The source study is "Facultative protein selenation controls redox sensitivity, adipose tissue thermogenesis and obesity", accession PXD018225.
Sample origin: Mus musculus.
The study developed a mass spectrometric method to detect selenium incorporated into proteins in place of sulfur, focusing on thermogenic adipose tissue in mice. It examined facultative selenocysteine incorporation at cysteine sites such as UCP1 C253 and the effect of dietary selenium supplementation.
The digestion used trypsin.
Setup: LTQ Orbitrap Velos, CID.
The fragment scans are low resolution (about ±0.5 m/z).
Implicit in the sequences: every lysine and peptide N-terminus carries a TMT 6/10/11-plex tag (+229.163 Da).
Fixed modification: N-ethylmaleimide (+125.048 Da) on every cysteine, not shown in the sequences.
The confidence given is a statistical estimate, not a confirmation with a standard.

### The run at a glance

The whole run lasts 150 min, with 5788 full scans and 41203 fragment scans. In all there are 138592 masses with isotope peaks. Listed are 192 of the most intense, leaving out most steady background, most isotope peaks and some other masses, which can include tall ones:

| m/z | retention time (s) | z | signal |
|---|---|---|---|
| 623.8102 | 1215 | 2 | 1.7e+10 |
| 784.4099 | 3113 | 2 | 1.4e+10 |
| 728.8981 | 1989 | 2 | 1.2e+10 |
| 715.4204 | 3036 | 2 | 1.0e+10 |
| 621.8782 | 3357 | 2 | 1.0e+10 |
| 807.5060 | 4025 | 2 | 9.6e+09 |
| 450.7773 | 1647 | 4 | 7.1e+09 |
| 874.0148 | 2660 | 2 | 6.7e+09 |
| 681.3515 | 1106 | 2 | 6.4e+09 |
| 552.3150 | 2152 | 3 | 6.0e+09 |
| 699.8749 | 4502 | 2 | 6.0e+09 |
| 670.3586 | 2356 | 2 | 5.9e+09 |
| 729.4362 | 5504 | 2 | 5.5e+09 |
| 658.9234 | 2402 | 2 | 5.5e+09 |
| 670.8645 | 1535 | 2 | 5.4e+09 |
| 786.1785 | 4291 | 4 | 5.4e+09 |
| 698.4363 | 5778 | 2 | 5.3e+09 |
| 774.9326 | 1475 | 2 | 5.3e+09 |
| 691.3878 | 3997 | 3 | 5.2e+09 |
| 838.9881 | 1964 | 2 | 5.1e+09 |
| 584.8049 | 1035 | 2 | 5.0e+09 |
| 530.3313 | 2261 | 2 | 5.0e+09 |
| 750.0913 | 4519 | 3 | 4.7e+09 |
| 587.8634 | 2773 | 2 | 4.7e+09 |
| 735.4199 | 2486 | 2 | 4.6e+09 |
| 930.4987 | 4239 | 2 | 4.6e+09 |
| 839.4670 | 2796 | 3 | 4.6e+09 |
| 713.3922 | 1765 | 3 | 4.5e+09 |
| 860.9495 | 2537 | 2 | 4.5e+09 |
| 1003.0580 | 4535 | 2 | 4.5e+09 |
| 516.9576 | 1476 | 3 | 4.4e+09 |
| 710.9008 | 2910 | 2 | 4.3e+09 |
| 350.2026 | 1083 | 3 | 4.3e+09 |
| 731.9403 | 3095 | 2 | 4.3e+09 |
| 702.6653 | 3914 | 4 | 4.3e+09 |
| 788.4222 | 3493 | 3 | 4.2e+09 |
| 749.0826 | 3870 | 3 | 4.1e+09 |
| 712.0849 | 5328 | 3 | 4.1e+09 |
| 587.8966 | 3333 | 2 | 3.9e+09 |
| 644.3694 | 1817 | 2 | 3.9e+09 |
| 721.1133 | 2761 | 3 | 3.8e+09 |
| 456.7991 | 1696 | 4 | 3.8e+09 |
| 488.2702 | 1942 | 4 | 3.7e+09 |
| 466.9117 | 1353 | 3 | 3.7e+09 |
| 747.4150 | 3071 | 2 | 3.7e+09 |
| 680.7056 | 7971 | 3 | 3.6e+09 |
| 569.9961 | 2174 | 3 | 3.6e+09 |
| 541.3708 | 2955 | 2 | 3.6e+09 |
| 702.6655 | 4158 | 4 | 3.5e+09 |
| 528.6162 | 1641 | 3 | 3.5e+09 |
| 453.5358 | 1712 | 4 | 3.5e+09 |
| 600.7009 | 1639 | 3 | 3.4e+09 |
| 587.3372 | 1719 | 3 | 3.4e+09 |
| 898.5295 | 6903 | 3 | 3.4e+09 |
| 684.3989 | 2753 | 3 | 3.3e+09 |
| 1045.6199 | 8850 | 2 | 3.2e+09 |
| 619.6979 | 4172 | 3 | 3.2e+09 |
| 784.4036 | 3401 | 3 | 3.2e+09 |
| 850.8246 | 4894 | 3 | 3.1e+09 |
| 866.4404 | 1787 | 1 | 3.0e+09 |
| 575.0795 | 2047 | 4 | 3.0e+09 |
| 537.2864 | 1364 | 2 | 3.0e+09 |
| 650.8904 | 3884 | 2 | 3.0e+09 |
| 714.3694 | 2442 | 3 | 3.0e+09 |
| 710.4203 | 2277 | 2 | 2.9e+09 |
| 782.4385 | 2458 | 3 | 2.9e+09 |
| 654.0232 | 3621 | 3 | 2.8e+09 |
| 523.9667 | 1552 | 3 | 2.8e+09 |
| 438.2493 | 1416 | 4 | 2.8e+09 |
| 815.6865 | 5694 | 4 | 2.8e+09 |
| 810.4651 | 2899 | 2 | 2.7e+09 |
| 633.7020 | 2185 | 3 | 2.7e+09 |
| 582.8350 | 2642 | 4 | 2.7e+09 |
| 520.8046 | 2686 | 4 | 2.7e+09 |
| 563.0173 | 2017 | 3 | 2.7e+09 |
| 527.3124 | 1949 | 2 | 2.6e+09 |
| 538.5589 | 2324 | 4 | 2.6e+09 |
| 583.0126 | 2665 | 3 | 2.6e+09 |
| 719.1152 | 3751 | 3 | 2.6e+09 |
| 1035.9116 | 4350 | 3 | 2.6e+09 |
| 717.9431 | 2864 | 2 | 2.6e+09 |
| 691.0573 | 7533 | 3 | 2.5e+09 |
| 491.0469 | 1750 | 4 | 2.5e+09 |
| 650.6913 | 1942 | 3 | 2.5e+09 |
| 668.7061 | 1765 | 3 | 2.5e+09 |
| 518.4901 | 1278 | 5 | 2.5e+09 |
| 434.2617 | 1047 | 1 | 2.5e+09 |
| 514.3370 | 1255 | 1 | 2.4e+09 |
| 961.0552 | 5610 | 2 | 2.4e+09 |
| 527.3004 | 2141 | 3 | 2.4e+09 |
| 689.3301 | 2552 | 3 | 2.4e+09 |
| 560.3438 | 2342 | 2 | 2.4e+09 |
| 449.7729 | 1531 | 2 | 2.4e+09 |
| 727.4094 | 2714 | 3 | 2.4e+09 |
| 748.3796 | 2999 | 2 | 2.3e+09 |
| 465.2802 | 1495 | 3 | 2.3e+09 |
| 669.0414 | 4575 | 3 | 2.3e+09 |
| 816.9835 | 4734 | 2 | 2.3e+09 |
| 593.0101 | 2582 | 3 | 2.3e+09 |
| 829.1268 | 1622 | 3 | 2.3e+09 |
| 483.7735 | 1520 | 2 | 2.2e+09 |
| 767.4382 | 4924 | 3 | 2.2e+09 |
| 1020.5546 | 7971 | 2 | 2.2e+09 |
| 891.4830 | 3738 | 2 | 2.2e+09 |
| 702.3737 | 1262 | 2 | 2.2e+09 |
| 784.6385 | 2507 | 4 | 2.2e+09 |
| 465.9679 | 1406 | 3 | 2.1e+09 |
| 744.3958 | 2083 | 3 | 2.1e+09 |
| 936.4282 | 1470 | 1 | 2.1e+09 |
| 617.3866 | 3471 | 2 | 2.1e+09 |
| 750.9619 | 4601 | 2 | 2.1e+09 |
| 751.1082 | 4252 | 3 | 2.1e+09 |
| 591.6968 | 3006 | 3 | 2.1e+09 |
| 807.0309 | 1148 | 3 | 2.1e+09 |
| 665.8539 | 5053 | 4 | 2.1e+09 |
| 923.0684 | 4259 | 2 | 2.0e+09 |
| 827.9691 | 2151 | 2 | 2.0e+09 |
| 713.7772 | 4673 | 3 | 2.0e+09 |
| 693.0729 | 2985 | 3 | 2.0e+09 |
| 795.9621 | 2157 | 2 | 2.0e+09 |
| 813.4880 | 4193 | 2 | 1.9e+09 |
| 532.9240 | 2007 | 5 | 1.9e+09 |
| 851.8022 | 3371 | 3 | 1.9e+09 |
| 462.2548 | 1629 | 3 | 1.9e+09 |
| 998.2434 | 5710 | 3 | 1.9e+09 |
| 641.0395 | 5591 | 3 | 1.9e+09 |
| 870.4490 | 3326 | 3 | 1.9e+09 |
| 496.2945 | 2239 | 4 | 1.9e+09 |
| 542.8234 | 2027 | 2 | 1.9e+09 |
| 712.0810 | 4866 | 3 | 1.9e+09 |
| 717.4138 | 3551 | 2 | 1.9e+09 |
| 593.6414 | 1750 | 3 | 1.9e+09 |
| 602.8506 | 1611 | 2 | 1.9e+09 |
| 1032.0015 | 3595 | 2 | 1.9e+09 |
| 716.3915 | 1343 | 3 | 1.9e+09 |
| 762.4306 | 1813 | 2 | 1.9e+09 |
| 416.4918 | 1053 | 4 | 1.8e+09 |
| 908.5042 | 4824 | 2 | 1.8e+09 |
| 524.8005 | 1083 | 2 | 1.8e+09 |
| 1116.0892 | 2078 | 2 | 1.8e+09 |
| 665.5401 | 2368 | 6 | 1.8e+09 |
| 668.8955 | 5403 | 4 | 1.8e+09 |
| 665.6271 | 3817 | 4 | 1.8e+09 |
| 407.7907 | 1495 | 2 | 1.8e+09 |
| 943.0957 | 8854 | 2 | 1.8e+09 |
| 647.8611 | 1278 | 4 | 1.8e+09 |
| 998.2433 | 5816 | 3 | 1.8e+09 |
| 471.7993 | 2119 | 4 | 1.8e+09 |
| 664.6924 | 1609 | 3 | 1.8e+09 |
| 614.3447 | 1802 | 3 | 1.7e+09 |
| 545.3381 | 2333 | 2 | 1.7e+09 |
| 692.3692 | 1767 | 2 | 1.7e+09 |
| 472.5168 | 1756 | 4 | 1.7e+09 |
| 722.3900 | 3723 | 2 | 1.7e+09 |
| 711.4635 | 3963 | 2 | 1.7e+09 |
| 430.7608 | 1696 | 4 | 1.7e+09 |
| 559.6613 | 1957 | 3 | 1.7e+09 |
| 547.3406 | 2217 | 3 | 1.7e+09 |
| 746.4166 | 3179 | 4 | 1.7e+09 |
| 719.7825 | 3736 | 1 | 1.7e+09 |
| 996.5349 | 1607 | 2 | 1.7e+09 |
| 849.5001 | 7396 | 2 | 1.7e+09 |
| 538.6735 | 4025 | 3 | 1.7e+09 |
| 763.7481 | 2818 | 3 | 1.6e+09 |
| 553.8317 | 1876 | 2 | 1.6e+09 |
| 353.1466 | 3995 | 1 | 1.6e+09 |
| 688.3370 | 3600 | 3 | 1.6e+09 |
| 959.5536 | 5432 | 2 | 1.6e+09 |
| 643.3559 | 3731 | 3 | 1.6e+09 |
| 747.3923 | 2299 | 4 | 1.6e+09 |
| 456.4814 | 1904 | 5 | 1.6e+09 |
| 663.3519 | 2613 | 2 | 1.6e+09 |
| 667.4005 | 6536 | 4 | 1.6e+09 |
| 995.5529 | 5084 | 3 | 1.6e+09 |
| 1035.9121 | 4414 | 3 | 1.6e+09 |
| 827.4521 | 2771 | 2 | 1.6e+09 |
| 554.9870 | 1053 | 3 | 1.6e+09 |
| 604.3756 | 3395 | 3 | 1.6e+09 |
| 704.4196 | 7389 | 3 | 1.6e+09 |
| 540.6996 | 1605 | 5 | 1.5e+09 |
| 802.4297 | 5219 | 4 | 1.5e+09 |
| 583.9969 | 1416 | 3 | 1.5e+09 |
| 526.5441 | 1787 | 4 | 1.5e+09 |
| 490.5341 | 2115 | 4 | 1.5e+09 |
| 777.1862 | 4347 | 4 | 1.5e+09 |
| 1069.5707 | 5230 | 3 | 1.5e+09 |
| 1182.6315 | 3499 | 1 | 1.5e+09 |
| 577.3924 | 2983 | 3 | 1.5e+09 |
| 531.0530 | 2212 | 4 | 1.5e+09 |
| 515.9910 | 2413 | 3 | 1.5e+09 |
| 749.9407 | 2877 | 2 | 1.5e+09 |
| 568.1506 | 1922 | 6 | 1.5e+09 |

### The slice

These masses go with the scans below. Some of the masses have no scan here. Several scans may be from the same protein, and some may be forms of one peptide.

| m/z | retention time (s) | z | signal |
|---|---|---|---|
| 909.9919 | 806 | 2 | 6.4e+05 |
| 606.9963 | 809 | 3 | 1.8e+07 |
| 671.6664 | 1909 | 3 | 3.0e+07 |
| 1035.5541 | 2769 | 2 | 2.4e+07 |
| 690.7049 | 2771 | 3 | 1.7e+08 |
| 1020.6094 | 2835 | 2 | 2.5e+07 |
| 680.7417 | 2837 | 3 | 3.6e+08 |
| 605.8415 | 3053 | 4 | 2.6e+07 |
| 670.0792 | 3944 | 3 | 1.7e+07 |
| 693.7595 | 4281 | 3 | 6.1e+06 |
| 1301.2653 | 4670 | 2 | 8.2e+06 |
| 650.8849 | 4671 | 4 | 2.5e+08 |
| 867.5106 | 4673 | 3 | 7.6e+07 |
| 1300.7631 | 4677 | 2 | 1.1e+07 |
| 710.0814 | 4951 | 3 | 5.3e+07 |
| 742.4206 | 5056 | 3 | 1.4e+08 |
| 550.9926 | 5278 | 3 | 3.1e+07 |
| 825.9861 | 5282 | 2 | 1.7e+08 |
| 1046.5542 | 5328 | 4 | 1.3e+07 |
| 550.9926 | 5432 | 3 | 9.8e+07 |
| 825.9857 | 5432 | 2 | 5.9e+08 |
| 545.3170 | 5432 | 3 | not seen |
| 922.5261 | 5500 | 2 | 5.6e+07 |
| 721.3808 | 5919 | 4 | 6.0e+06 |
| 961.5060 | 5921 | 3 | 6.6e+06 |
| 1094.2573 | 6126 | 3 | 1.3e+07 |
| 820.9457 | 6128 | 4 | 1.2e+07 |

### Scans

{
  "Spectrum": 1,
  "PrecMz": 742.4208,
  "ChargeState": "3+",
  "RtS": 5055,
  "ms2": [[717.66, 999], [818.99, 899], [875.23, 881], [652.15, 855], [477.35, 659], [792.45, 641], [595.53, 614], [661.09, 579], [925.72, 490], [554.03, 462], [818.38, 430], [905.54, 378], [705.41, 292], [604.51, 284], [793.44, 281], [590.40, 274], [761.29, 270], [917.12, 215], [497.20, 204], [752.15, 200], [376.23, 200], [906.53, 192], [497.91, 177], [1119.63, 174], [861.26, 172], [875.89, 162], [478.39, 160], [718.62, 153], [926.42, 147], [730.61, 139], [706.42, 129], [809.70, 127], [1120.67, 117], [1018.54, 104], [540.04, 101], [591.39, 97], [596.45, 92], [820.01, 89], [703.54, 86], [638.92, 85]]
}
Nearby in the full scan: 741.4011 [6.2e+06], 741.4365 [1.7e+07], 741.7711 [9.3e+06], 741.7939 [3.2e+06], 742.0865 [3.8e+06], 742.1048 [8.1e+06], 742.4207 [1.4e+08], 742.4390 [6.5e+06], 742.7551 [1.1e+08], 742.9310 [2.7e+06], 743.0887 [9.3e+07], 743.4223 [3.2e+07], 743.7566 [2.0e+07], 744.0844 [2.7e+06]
Sequence: NGGLGHMN(-nh3)ITLLSDITK [tentative, 40%]; else N(-nh3)GGLGHMNITLLSDITK [speculative, 30%]
The peaks do not settle the modification site.
Peak labels for the leading candidate: y1 at 376.23; y2 at 477.35; y3 at 590.40; y4 at 705.41; y5 at 792.45; y6 at 905.54; y7 at 1018.54; y8 at 1119.63; b8^2+ at 497.20; b9^2+ at 554.03; b10^2+ at 604.51; b11^2+ at 661.09; b12^2+ at 717.66; b13^2+ at 761.29; b14^2+ at 818.38; b15^2+ at 875.23; b16^2+ at 925.72; b10-H2O^2+ at 595.53; y2 iso1 at 478.39; y3 iso1 at 591.39; y4 iso1 at 706.42; y5 iso1 at 793.44; y6 iso1 at 906.53; y8 iso1 at 1120.67

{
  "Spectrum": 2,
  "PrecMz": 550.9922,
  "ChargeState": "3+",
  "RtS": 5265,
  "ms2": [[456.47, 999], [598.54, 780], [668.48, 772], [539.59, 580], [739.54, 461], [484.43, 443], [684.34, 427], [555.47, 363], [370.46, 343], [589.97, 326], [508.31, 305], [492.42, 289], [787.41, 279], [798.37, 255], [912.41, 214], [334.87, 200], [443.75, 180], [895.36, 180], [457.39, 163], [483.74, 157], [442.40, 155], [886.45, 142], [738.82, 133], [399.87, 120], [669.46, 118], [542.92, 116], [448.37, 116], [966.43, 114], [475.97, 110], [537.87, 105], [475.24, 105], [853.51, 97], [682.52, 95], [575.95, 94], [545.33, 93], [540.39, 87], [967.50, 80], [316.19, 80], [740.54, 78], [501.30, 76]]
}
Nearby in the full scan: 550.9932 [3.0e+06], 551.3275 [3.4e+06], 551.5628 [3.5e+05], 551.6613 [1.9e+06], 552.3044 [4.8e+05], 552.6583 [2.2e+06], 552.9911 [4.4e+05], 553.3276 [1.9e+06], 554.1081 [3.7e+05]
Sequence: LVILANNCPALR [firm, 99%]
Peak labels: y5 at 684.34; y6 at 798.37; y6^2+ at 399.87; y7 at 912.41; y8^2+ at 492.42; b2 at 442.40; b3 at 555.47; b4 at 668.48; b5 at 739.54; b5^2+ at 370.46; b6 at 853.51; b7^2+ at 484.43; b8^2+ at 598.54; b10^2+ at 682.52; b11^2+ at 738.82; y8-NH3 at 966.43; y4 or y7^2+ at 456.47; prec-H2O^3+ at 545.33; b4 iso1 at 669.46; b5 iso1 at 740.54; y8-NH3 iso1 at 967.50

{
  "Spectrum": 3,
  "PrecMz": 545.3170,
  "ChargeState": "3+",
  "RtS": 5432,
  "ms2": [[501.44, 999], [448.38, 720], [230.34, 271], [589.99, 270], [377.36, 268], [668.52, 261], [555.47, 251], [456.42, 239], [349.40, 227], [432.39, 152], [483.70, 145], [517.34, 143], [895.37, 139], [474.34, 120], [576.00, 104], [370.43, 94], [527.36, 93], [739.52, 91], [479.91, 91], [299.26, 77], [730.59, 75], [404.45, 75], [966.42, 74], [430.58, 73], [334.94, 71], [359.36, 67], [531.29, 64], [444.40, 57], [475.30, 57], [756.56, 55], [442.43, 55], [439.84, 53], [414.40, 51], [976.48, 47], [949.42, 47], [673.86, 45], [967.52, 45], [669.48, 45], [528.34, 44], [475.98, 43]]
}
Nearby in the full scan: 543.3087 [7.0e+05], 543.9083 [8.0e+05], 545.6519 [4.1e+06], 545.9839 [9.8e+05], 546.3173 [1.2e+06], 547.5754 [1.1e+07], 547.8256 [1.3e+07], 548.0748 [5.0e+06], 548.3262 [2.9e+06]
Sequence: LVILANN(-nh3)CPALR [speculative, 35%]; else LVILAN(-nh3)NCPALR [speculative, 35%]
The peaks do not settle the modification site.
Peak labels for the leading candidate: y3 at 359.36; y4 at 456.42; y7 at 895.37; y7^2+ at 448.38; y8 at 966.42; y8^2+ at 483.70; b2 at 442.43; b3 at 555.47; b4 at 668.52; b5 at 739.52; b5^2+ at 370.43; b7^2+ at 475.98; b8^2+ at 589.99; b10^2+ at 673.86; b11^2+ at 730.59; y8-NH3 at 949.42; a2 at 414.40; a3 at 527.36; b4 iso1 at 669.48; y8 iso1 at 967.52

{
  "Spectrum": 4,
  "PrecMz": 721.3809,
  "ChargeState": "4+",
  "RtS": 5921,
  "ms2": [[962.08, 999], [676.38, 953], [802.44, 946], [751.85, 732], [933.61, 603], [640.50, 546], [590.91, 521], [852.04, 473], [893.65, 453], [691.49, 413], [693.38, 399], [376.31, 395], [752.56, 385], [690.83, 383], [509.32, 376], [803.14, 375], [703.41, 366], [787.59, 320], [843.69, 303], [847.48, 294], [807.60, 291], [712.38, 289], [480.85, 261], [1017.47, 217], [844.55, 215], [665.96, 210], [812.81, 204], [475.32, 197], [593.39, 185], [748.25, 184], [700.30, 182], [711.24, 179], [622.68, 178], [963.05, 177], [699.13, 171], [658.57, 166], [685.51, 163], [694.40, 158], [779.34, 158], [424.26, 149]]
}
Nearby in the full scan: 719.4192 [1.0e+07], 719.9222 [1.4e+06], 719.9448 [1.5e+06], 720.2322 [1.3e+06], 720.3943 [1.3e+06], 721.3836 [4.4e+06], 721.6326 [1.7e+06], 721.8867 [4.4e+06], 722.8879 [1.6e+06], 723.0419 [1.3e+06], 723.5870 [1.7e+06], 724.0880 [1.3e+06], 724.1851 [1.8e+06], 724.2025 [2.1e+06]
Sequence: NFAGEVLGYVTPWNSHGYDVAK [good, 90%]
Peak labels: y1 at 376.31; y10^2+ at 703.41; y11^2+ at 751.85; y12^2+ at 802.44; y13^2+ at 852.04; y14^2+ at 933.61; y15^2+ at 962.08; b5 at 748.25; b6 at 847.48; b8 at 1017.47; b11^2+ at 690.83

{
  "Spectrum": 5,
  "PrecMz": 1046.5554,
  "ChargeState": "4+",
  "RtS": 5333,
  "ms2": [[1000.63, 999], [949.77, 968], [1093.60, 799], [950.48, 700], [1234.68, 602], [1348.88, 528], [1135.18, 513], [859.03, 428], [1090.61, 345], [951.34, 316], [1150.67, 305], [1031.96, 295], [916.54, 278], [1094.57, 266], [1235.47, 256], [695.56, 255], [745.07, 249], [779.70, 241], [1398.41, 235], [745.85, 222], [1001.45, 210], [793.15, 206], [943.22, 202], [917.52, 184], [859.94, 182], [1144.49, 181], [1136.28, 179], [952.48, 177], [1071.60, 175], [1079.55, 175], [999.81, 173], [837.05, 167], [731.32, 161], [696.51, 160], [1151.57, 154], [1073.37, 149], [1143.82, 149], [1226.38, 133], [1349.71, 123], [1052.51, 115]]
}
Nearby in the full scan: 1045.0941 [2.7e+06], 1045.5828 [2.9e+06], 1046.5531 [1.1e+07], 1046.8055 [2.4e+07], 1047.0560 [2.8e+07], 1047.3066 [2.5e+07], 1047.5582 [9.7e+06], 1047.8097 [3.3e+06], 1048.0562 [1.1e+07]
Sequence: AFQFVETHGE(me)VCPANWTPESPTIKPSPTASK [speculative, 35%]
Peak labels: y7 at 916.54; y11^2+ at 793.15; y14^2+ at 949.77; y19^2+ at 1234.68; b7 at 1052.51; b11^2+ at 745.07; b12^2+ at 859.03; b14^2+ at 943.22; b17^2+ at 1143.82; b21^2+ at 1348.88; y7 iso1 at 917.52

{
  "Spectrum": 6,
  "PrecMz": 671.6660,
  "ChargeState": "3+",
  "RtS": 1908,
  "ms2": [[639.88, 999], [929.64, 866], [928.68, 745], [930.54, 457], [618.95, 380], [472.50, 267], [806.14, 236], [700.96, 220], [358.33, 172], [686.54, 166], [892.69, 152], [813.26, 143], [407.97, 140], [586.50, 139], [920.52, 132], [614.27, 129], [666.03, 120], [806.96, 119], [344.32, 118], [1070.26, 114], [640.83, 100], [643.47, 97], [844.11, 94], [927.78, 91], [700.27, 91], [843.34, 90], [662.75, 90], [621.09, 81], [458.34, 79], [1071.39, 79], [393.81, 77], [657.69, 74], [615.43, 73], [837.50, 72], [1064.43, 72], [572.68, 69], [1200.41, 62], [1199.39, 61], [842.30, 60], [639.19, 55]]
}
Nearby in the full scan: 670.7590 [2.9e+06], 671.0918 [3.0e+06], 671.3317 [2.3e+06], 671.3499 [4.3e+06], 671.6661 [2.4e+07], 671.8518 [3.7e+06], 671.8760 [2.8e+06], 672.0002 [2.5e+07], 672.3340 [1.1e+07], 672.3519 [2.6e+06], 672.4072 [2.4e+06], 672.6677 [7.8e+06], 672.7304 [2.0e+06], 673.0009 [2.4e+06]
Sequence: KGAVECCPNCR [firm, 99%]
Peak labels: y4 at 614.27; y5 at 842.30; y6 at 1070.26; y7 at 1199.39; b3^2+ at 358.33; b4^2+ at 407.97; b5^2+ at 472.50; b6^2+ at 586.50; b7^2+ at 700.27; b9^2+ at 806.14; prec-H2O^3+ at 666.03; y6 iso1 at 1071.39

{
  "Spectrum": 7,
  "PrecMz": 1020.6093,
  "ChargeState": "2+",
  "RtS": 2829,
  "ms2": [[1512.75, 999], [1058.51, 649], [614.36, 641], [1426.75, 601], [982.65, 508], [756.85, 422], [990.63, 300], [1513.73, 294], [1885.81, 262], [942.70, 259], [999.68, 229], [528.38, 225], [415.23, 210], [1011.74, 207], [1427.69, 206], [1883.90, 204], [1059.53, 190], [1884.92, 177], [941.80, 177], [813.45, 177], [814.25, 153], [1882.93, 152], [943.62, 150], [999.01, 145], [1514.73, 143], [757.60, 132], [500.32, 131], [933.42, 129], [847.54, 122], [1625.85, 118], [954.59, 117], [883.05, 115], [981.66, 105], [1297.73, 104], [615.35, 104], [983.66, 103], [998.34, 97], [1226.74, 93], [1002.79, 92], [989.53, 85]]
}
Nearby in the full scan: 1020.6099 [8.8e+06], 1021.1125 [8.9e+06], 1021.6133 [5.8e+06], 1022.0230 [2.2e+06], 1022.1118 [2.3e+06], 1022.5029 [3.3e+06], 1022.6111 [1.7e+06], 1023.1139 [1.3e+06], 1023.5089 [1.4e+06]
Sequence: GQLPKPFAEGPLATR [firm, 99%]
Peak labels: y6 at 614.36; y10 at 1058.51; y12 at 1512.75; y12^2+ at 756.85; y13 at 1625.85; y13^2+ at 813.45; b2 at 415.23; b3 at 528.38; b5 at 982.65; b7 at 1226.74; b8 at 1297.73; b9 at 1426.75; b12^2+ at 847.54; b13^2+ at 883.05; b14^2+ at 933.42; a3 at 500.32; a5 at 954.59; prec-H2O^2+ at 1011.74; y6 iso1 at 615.35; b5 iso1 at 983.66; y10 iso1 at 1059.53; b9 iso1 at 1427.69; y12 iso1 at 1513.73

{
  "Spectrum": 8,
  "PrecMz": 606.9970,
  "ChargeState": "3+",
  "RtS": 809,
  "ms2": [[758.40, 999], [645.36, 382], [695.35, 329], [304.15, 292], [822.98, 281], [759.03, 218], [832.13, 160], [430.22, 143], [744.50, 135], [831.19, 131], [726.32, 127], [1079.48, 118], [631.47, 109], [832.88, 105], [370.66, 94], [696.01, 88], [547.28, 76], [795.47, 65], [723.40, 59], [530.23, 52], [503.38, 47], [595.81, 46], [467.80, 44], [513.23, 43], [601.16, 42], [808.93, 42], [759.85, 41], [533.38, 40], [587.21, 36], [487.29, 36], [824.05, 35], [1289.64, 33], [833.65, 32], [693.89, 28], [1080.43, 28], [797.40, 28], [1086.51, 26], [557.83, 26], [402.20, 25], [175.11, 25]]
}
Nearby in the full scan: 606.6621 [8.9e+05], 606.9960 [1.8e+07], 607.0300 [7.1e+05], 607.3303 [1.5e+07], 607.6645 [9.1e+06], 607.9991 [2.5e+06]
Sequence: AEGPRPGGAAPVPEER [firm, 99%]
Peak labels: y1 at 175.11; y2 at 304.15; y4 at 530.23; y6 at 726.32; y7 at 797.40; y11 at 1079.48; y14^2+ at 695.35; b2 at 430.22; b3 at 487.29; b5^2+ at 370.66; b10^2+ at 547.28; b11^2+ at 595.81; b12 at 1289.64; b12^2+ at 645.36; b13^2+ at 693.89; b14^2+ at 758.40; b15^2+ at 822.98; y4-NH3 at 513.23; b5-NH3 at 723.40; a2 at 402.20; prec-H2O^3+ at 601.16; y11 iso1 at 1080.43

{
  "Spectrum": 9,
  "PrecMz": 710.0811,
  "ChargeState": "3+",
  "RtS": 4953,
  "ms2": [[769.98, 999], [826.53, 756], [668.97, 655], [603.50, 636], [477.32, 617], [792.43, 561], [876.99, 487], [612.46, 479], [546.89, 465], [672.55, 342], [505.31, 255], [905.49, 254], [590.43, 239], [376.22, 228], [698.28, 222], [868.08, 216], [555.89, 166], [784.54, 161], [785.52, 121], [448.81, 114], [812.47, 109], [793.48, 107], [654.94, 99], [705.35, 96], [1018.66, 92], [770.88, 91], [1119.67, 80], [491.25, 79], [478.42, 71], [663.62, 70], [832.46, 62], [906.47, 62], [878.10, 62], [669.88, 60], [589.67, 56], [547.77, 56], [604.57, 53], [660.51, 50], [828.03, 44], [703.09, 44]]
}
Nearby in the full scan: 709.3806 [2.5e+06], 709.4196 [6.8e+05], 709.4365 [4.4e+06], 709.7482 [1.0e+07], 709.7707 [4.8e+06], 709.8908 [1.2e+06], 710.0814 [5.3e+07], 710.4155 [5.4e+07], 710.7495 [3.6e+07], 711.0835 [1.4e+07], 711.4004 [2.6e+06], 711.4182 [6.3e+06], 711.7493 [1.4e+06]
Sequence: GGLGHMNITLLSDITK [firm, 99%]
Peak labels: y1 at 376.22; y2 at 477.32; y3 at 590.43; y4 at 705.35; y5 at 792.43; y6 at 905.49; y7 at 1018.66; y8 at 1119.67; b7^2+ at 448.81; b8^2+ at 505.31; b9^2+ at 555.89; b10^2+ at 612.46; b11^2+ at 668.97; b13^2+ at 769.98; b14^2+ at 826.53; b15^2+ at 876.99; b9-H2O^2+ at 546.89; b10-H2O^2+ at 603.50; b15-H2O^2+ at 868.08; y2 iso1 at 478.42; y5 iso1 at 793.48; y6 iso1 at 906.47

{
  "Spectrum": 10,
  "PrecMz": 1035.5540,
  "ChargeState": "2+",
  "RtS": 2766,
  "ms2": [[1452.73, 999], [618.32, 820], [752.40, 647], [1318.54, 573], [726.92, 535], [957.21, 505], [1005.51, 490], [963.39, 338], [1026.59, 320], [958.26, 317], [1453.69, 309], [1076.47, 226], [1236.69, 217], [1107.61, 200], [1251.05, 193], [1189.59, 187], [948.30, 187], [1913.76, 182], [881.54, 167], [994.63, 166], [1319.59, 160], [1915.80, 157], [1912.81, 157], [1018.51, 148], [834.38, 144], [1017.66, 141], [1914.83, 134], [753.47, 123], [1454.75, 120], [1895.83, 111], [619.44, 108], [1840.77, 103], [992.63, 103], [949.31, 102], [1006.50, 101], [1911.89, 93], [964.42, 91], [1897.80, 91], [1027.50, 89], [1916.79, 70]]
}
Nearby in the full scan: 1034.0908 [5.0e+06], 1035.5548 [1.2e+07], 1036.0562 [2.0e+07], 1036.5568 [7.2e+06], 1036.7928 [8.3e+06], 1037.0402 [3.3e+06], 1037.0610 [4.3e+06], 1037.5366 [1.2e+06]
Sequence: SWDSEEILEGYKR [firm, 99%]
Peak labels: y4 at 752.40; y5 at 881.54; y6 at 994.63; y7 at 1107.61; y8 at 1236.69; y10 at 1452.73; y10^2+ at 726.92; b3 at 618.32; b5 at 834.38; b6 at 963.39; b7 at 1076.47; b8 at 1189.59; b9 at 1318.54; b12 at 1895.83; prec-H2O^2+ at 1026.59; b3 iso1 at 619.44; y4 iso1 at 753.47; b6 iso1 at 964.42; b9 iso1 at 1319.59; y10 iso1 at 1453.69

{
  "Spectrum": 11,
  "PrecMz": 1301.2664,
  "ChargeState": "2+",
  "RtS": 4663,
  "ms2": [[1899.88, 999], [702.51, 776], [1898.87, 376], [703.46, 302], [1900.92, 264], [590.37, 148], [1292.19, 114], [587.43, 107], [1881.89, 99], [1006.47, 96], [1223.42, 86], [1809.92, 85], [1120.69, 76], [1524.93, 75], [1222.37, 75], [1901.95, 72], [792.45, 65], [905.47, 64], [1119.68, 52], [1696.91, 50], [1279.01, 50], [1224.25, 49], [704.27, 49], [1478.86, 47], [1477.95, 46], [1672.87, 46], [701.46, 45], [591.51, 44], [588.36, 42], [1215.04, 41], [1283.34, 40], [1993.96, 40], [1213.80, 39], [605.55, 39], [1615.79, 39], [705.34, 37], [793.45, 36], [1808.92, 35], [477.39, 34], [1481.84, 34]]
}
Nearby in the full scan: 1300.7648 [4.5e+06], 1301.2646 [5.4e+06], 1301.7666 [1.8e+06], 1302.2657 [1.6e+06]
Sequence: KN(deam)GGLGHMNITLLSDITK with an M+1 precursor [fair, 75%]; else KNGGLGHMN(deam)ITLLSDITK with an M+1 precursor [speculative, 10%]
Peak labels for the leading candidate: y2 at 477.39; y3 at 590.37; y5 at 792.45; y6 at 905.47; y8 at 1119.68; y11 at 1477.95; y16 at 1898.87; b1 at 587.43; b2 at 702.51; b10 at 1481.84; b13 at 1808.92; b15^2+ at 1006.47; y16-NH3 at 1881.89; b15-NH3 at 1993.96; b1 iso1 at 588.36; y3 iso1 at 591.51; b2 iso1 at 703.46; y5 iso1 at 793.45; y11 iso1 at 1478.86

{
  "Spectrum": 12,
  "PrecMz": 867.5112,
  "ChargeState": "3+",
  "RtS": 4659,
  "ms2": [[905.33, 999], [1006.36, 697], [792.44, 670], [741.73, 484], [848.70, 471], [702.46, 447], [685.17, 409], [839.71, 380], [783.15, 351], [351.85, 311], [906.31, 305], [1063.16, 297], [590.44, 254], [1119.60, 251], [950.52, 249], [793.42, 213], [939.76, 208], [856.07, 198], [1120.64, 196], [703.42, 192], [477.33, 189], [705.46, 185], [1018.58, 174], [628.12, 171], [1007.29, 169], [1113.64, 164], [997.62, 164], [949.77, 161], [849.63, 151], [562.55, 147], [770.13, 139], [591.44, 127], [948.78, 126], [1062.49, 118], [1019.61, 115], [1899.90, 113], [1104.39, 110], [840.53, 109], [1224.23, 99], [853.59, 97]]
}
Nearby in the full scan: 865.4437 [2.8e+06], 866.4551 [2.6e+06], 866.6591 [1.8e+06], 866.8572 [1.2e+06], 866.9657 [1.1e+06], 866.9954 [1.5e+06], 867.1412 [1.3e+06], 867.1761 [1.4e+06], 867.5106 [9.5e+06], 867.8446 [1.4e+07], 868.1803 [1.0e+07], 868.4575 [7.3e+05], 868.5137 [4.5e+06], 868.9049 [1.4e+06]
Against scan 9, this peptide measures about 472.29 Da heavier. Shared peaks include scan 9's y2, y3, y4, y5, y7 and y8. Shifted by that mass, divided by the ion's charge: that scan's b7^2+ to 685.17 (b9^2+ here), b8^2+ to 741.73 (b10^2+ here), b10^2+ to 848.70 (b12^2+ here), b11^2+ to 905.33 (b13^2+ here), b13^2+ to 1006.36 (b15^2+ here).
Sequence: KN(deam)GGLGHMNITLLSDITK [good, 95%]
Peak labels: y2 at 477.33; y3 at 590.44; y4 at 705.46; y5 at 792.44; y7 at 1018.58; y8 at 1119.60; y16^2+ at 950.52; b2 at 702.46; b2^2+ at 351.85; b7^2+ at 562.55; b9^2+ at 685.17; b10^2+ at 741.73; b12^2+ at 848.70; b13^2+ at 905.33; b14^2+ at 948.78; b15^2+ at 1006.36; b16^2+ at 1062.49; b11-H2O^2+ at 783.15; b12-H2O^2+ at 839.71; b14-H2O^2+ at 939.76; b17-H2O^2+ at 1104.39; y3 iso1 at 591.44; b2 iso1 at 703.42; y5 iso1 at 793.42; y7 iso1 at 1019.61; y8 iso1 at 1120.64

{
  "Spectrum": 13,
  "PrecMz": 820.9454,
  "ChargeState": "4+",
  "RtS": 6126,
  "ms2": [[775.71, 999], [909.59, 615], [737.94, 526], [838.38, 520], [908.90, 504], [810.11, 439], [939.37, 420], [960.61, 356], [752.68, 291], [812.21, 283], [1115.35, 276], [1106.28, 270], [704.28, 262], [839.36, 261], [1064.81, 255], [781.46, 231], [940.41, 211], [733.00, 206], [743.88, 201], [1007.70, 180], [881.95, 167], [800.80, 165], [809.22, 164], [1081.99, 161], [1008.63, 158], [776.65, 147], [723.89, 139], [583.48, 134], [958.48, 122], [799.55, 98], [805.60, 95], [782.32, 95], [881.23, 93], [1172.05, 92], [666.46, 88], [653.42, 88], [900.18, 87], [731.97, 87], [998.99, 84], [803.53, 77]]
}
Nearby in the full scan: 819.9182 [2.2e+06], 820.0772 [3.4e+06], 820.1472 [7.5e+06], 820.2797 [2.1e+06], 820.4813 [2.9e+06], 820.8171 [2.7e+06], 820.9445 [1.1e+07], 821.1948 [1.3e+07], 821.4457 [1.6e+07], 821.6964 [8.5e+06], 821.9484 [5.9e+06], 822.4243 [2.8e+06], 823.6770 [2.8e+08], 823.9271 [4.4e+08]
Sequence: VYIYLQRPAGIDPTPTLTLTGQDEFSR [good, 90%]
Peak labels: y5 at 653.42; y6 at 781.46; y7 at 838.38; y8 at 939.37; y13^2+ at 733.00; b7^2+ at 583.48; b11^2+ at 752.68; b12^2+ at 810.11; b14^2+ at 908.90; b17^2+ at 1064.81; b18^2+ at 1115.35; b19^2+ at 1172.05; b14-H2O^2+ at 900.18; b18-H2O^2+ at 1106.28; y6 iso1 at 782.32; y7 iso1 at 839.36; y8 iso1 at 940.41

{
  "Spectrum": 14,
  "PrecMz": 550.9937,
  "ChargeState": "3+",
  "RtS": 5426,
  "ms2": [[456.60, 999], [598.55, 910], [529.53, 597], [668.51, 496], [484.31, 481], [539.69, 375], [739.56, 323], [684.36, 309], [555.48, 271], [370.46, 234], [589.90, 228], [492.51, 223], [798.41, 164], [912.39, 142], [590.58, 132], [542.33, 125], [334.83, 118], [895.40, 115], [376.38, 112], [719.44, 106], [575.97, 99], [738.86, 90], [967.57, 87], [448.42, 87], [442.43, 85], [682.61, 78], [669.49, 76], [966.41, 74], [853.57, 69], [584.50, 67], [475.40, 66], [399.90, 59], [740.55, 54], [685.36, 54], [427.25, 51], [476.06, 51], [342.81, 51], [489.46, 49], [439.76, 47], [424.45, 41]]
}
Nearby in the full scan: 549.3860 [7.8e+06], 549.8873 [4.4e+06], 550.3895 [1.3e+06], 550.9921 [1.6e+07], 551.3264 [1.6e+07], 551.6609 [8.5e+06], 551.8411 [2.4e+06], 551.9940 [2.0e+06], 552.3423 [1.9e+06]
The same precursor as scan 2, but 3 min later. Recurring here: that scan's b8^2+, b10^2+, b11^2+, y5, y6, y6^2+, y7 and y8^2+.
Sequence: LVILANNCPALR [firm, 99%]
Peak labels: y5 at 684.36; y5^2+ at 342.81; y6 at 798.41; y6^2+ at 399.90; y7 at 912.39; y8^2+ at 492.51; b2 at 442.43; b3 at 555.48; b4 at 668.51; b4^2+ at 334.83; b5 at 739.56; b5^2+ at 370.46; b6 at 853.57; b6^2+ at 427.25; b7 at 967.57; b7^2+ at 484.31; b8^2+ at 598.55; b10^2+ at 682.61; b11^2+ at 738.86; y7-NH3 at 895.40; y8-NH3 at 966.41; b2-H2O at 424.45; b7-H2O^2+ at 475.40; y7^2+ or y4 at 456.60; b4 iso1 at 669.49; y5 iso1 at 685.36; b5 iso1 at 740.55

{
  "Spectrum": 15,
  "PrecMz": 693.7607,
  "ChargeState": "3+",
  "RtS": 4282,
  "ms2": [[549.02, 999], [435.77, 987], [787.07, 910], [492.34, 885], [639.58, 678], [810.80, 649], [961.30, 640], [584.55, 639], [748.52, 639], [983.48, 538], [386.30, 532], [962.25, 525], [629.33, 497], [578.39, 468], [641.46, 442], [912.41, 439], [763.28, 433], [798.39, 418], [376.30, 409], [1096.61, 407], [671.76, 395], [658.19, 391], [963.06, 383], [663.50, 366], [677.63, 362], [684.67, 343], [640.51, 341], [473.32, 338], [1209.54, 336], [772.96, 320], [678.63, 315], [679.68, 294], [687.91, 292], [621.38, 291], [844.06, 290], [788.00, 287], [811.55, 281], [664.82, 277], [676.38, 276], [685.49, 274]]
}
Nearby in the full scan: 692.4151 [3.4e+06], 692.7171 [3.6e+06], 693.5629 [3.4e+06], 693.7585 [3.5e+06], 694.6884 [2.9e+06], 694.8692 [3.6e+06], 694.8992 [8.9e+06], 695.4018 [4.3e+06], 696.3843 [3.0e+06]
Compared with scan 14, this peptide measures about 428.30 Da heavier. Recurring here: that scan's y6 and y7. Shifted by that mass, divided by the ion's charge: scan 14's b5^2+ to 584.55 (b7^2+ here), b6^2+ to 641.46 (b8^2+ here).
Sequence: AKLVILANNCPALR [firm, 99%]
Peak labels: y6 at 798.39; y7 at 912.41; y8 at 983.48; y9 at 1096.61; y10 at 1209.54; b3^2+ at 386.30; b4^2+ at 435.77; b7^2+ at 584.55; b8^2+ at 641.46; y8^2+ or b5^2+ at 492.34; y9^2+ or b6^2+ at 549.02; prec-H2O^3+ at 687.91

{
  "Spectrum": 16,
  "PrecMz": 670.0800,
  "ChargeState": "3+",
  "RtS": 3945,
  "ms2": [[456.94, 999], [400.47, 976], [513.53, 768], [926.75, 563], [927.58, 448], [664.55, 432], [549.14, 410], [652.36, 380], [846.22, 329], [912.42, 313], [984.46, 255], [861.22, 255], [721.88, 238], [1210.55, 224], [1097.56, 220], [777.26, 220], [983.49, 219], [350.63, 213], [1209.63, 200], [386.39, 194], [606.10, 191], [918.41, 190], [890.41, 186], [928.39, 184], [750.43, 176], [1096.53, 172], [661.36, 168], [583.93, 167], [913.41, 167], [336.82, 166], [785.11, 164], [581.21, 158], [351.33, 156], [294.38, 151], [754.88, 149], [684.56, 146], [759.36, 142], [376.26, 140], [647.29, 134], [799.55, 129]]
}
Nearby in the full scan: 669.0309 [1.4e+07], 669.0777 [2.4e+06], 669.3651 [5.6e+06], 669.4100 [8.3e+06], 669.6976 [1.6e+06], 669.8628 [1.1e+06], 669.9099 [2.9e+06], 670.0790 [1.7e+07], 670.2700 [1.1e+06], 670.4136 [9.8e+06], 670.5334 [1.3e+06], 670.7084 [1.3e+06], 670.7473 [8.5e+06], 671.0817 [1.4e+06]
Compared with scan 15, this peptide measures about 71.04 Da lighter. Recurring here: scan 15's y7, y8, y9 and y10. Shifted by that mass, divided by the ion's charge: scan 15's b4^2+ to 400.47 (b3^2+ here), b8^2+ to 606.10 (b7^2+ here).
Sequence: KLVILANNCPALR [firm, 99%]
Peak labels: y7 at 912.42; y8 at 983.49; y9 at 1096.53; y10 at 1209.63; b1^2+ at 294.38; b3 at 799.55; b3^2+ at 400.47; b5^2+ at 513.53; b7^2+ at 606.10; b9^2+ at 777.26; b11^2+ at 861.22; y7^2+ or b4^2+ at 456.94; b6^2+ or y9^2+ at 549.14; y7 iso1 at 913.41

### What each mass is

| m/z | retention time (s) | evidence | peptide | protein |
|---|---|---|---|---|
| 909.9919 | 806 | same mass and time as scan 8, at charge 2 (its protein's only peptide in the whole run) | AEGPRPGGAAPVPEER | Rab34 (rests on one peptide) |
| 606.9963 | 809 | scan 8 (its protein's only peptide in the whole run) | AEGPRPGGAAPVPEER | Rab34 (rests on one peptide) |
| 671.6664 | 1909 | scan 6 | KGAVECCPNCR | Dnaja1 |
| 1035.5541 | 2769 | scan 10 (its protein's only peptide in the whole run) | SWDSEEILEGYKR | Nars1 (rests on one peptide) |
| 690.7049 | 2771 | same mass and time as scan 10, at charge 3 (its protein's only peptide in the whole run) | SWDSEEILEGYKR | Nars1 (rests on one peptide) |
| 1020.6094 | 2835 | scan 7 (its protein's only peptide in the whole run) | GQLPKPFAEGPLATR | Alg9 (rests on one peptide) |
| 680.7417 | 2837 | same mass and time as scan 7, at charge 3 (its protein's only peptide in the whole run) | GQLPKPFAEGPLATR | Alg9 (rests on one peptide) |
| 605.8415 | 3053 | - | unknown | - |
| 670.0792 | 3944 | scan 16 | KLVILANNCPALR | Rpl30 |
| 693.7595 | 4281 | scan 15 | AKLVILANNCPALR | Rpl30 |
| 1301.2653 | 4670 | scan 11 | KN(deam)GGLGHMNITLLSDITK with an M+1 precursor (uncertain) | Prdx3 |
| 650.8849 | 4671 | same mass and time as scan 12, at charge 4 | KN(deam)GGLGHMNITLLSDITK | Prdx3 |
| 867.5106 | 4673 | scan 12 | KN(deam)GGLGHMNITLLSDITK | Prdx3 |
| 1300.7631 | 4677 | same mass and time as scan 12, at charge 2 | KN(deam)GGLGHMNITLLSDITK | Prdx3 |
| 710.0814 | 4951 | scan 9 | GGLGHMNITLLSDITK | Prdx3 |
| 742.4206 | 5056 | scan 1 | NGGLGHMN(-nh3)ITLLSDITK (only a guess) | Prdx3, if the peptide is right |
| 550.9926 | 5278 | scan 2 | LVILANNCPALR | Rpl30 |
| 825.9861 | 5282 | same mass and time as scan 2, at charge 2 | LVILANNCPALR | Rpl30 |
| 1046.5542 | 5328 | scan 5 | AFQFVETHGE(me)VCPANWTPESPTIKPSPTASK (only a guess) | Prdx3, if the peptide is right |
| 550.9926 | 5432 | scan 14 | LVILANNCPALR | Rpl30 |
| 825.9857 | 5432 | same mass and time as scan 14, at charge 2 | LVILANNCPALR | Rpl30 |
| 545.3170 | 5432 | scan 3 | LVILANN(-nh3)CPALR (only a guess) | Rpl30, if the peptide is right |
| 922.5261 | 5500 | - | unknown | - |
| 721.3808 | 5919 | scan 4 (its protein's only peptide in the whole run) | NFAGEVLGYVTPWNSHGYDVAK | Chid1 (rests on one peptide) |
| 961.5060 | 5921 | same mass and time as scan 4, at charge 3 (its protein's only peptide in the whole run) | NFAGEVLGYVTPWNSHGYDVAK | Chid1 (rests on one peptide) |
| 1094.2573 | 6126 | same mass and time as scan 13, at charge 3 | VYIYLQRPAGIDPTPTLTLTGQDEFSR | Itga5 |
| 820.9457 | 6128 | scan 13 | VYIYLQRPAGIDPTPTLTLTGQDEFSR | Itga5 |

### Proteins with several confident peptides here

- Scans 2, 14, 15 and 16: 3 peptides of Large ribosomal subunit protein eL30 (Rpl30, P62889). These scans cover residues 43-56 of its 115 residues. Scan 3 may belong here too.
- Scans 9, 11 and 12: 2 peptides of Thioredoxin-dependent peroxide reductase, mitochondrial (Prdx3, P20108). These scans cover residues 150-167 of its 257 residues. Scans 1 and 5 may belong here too.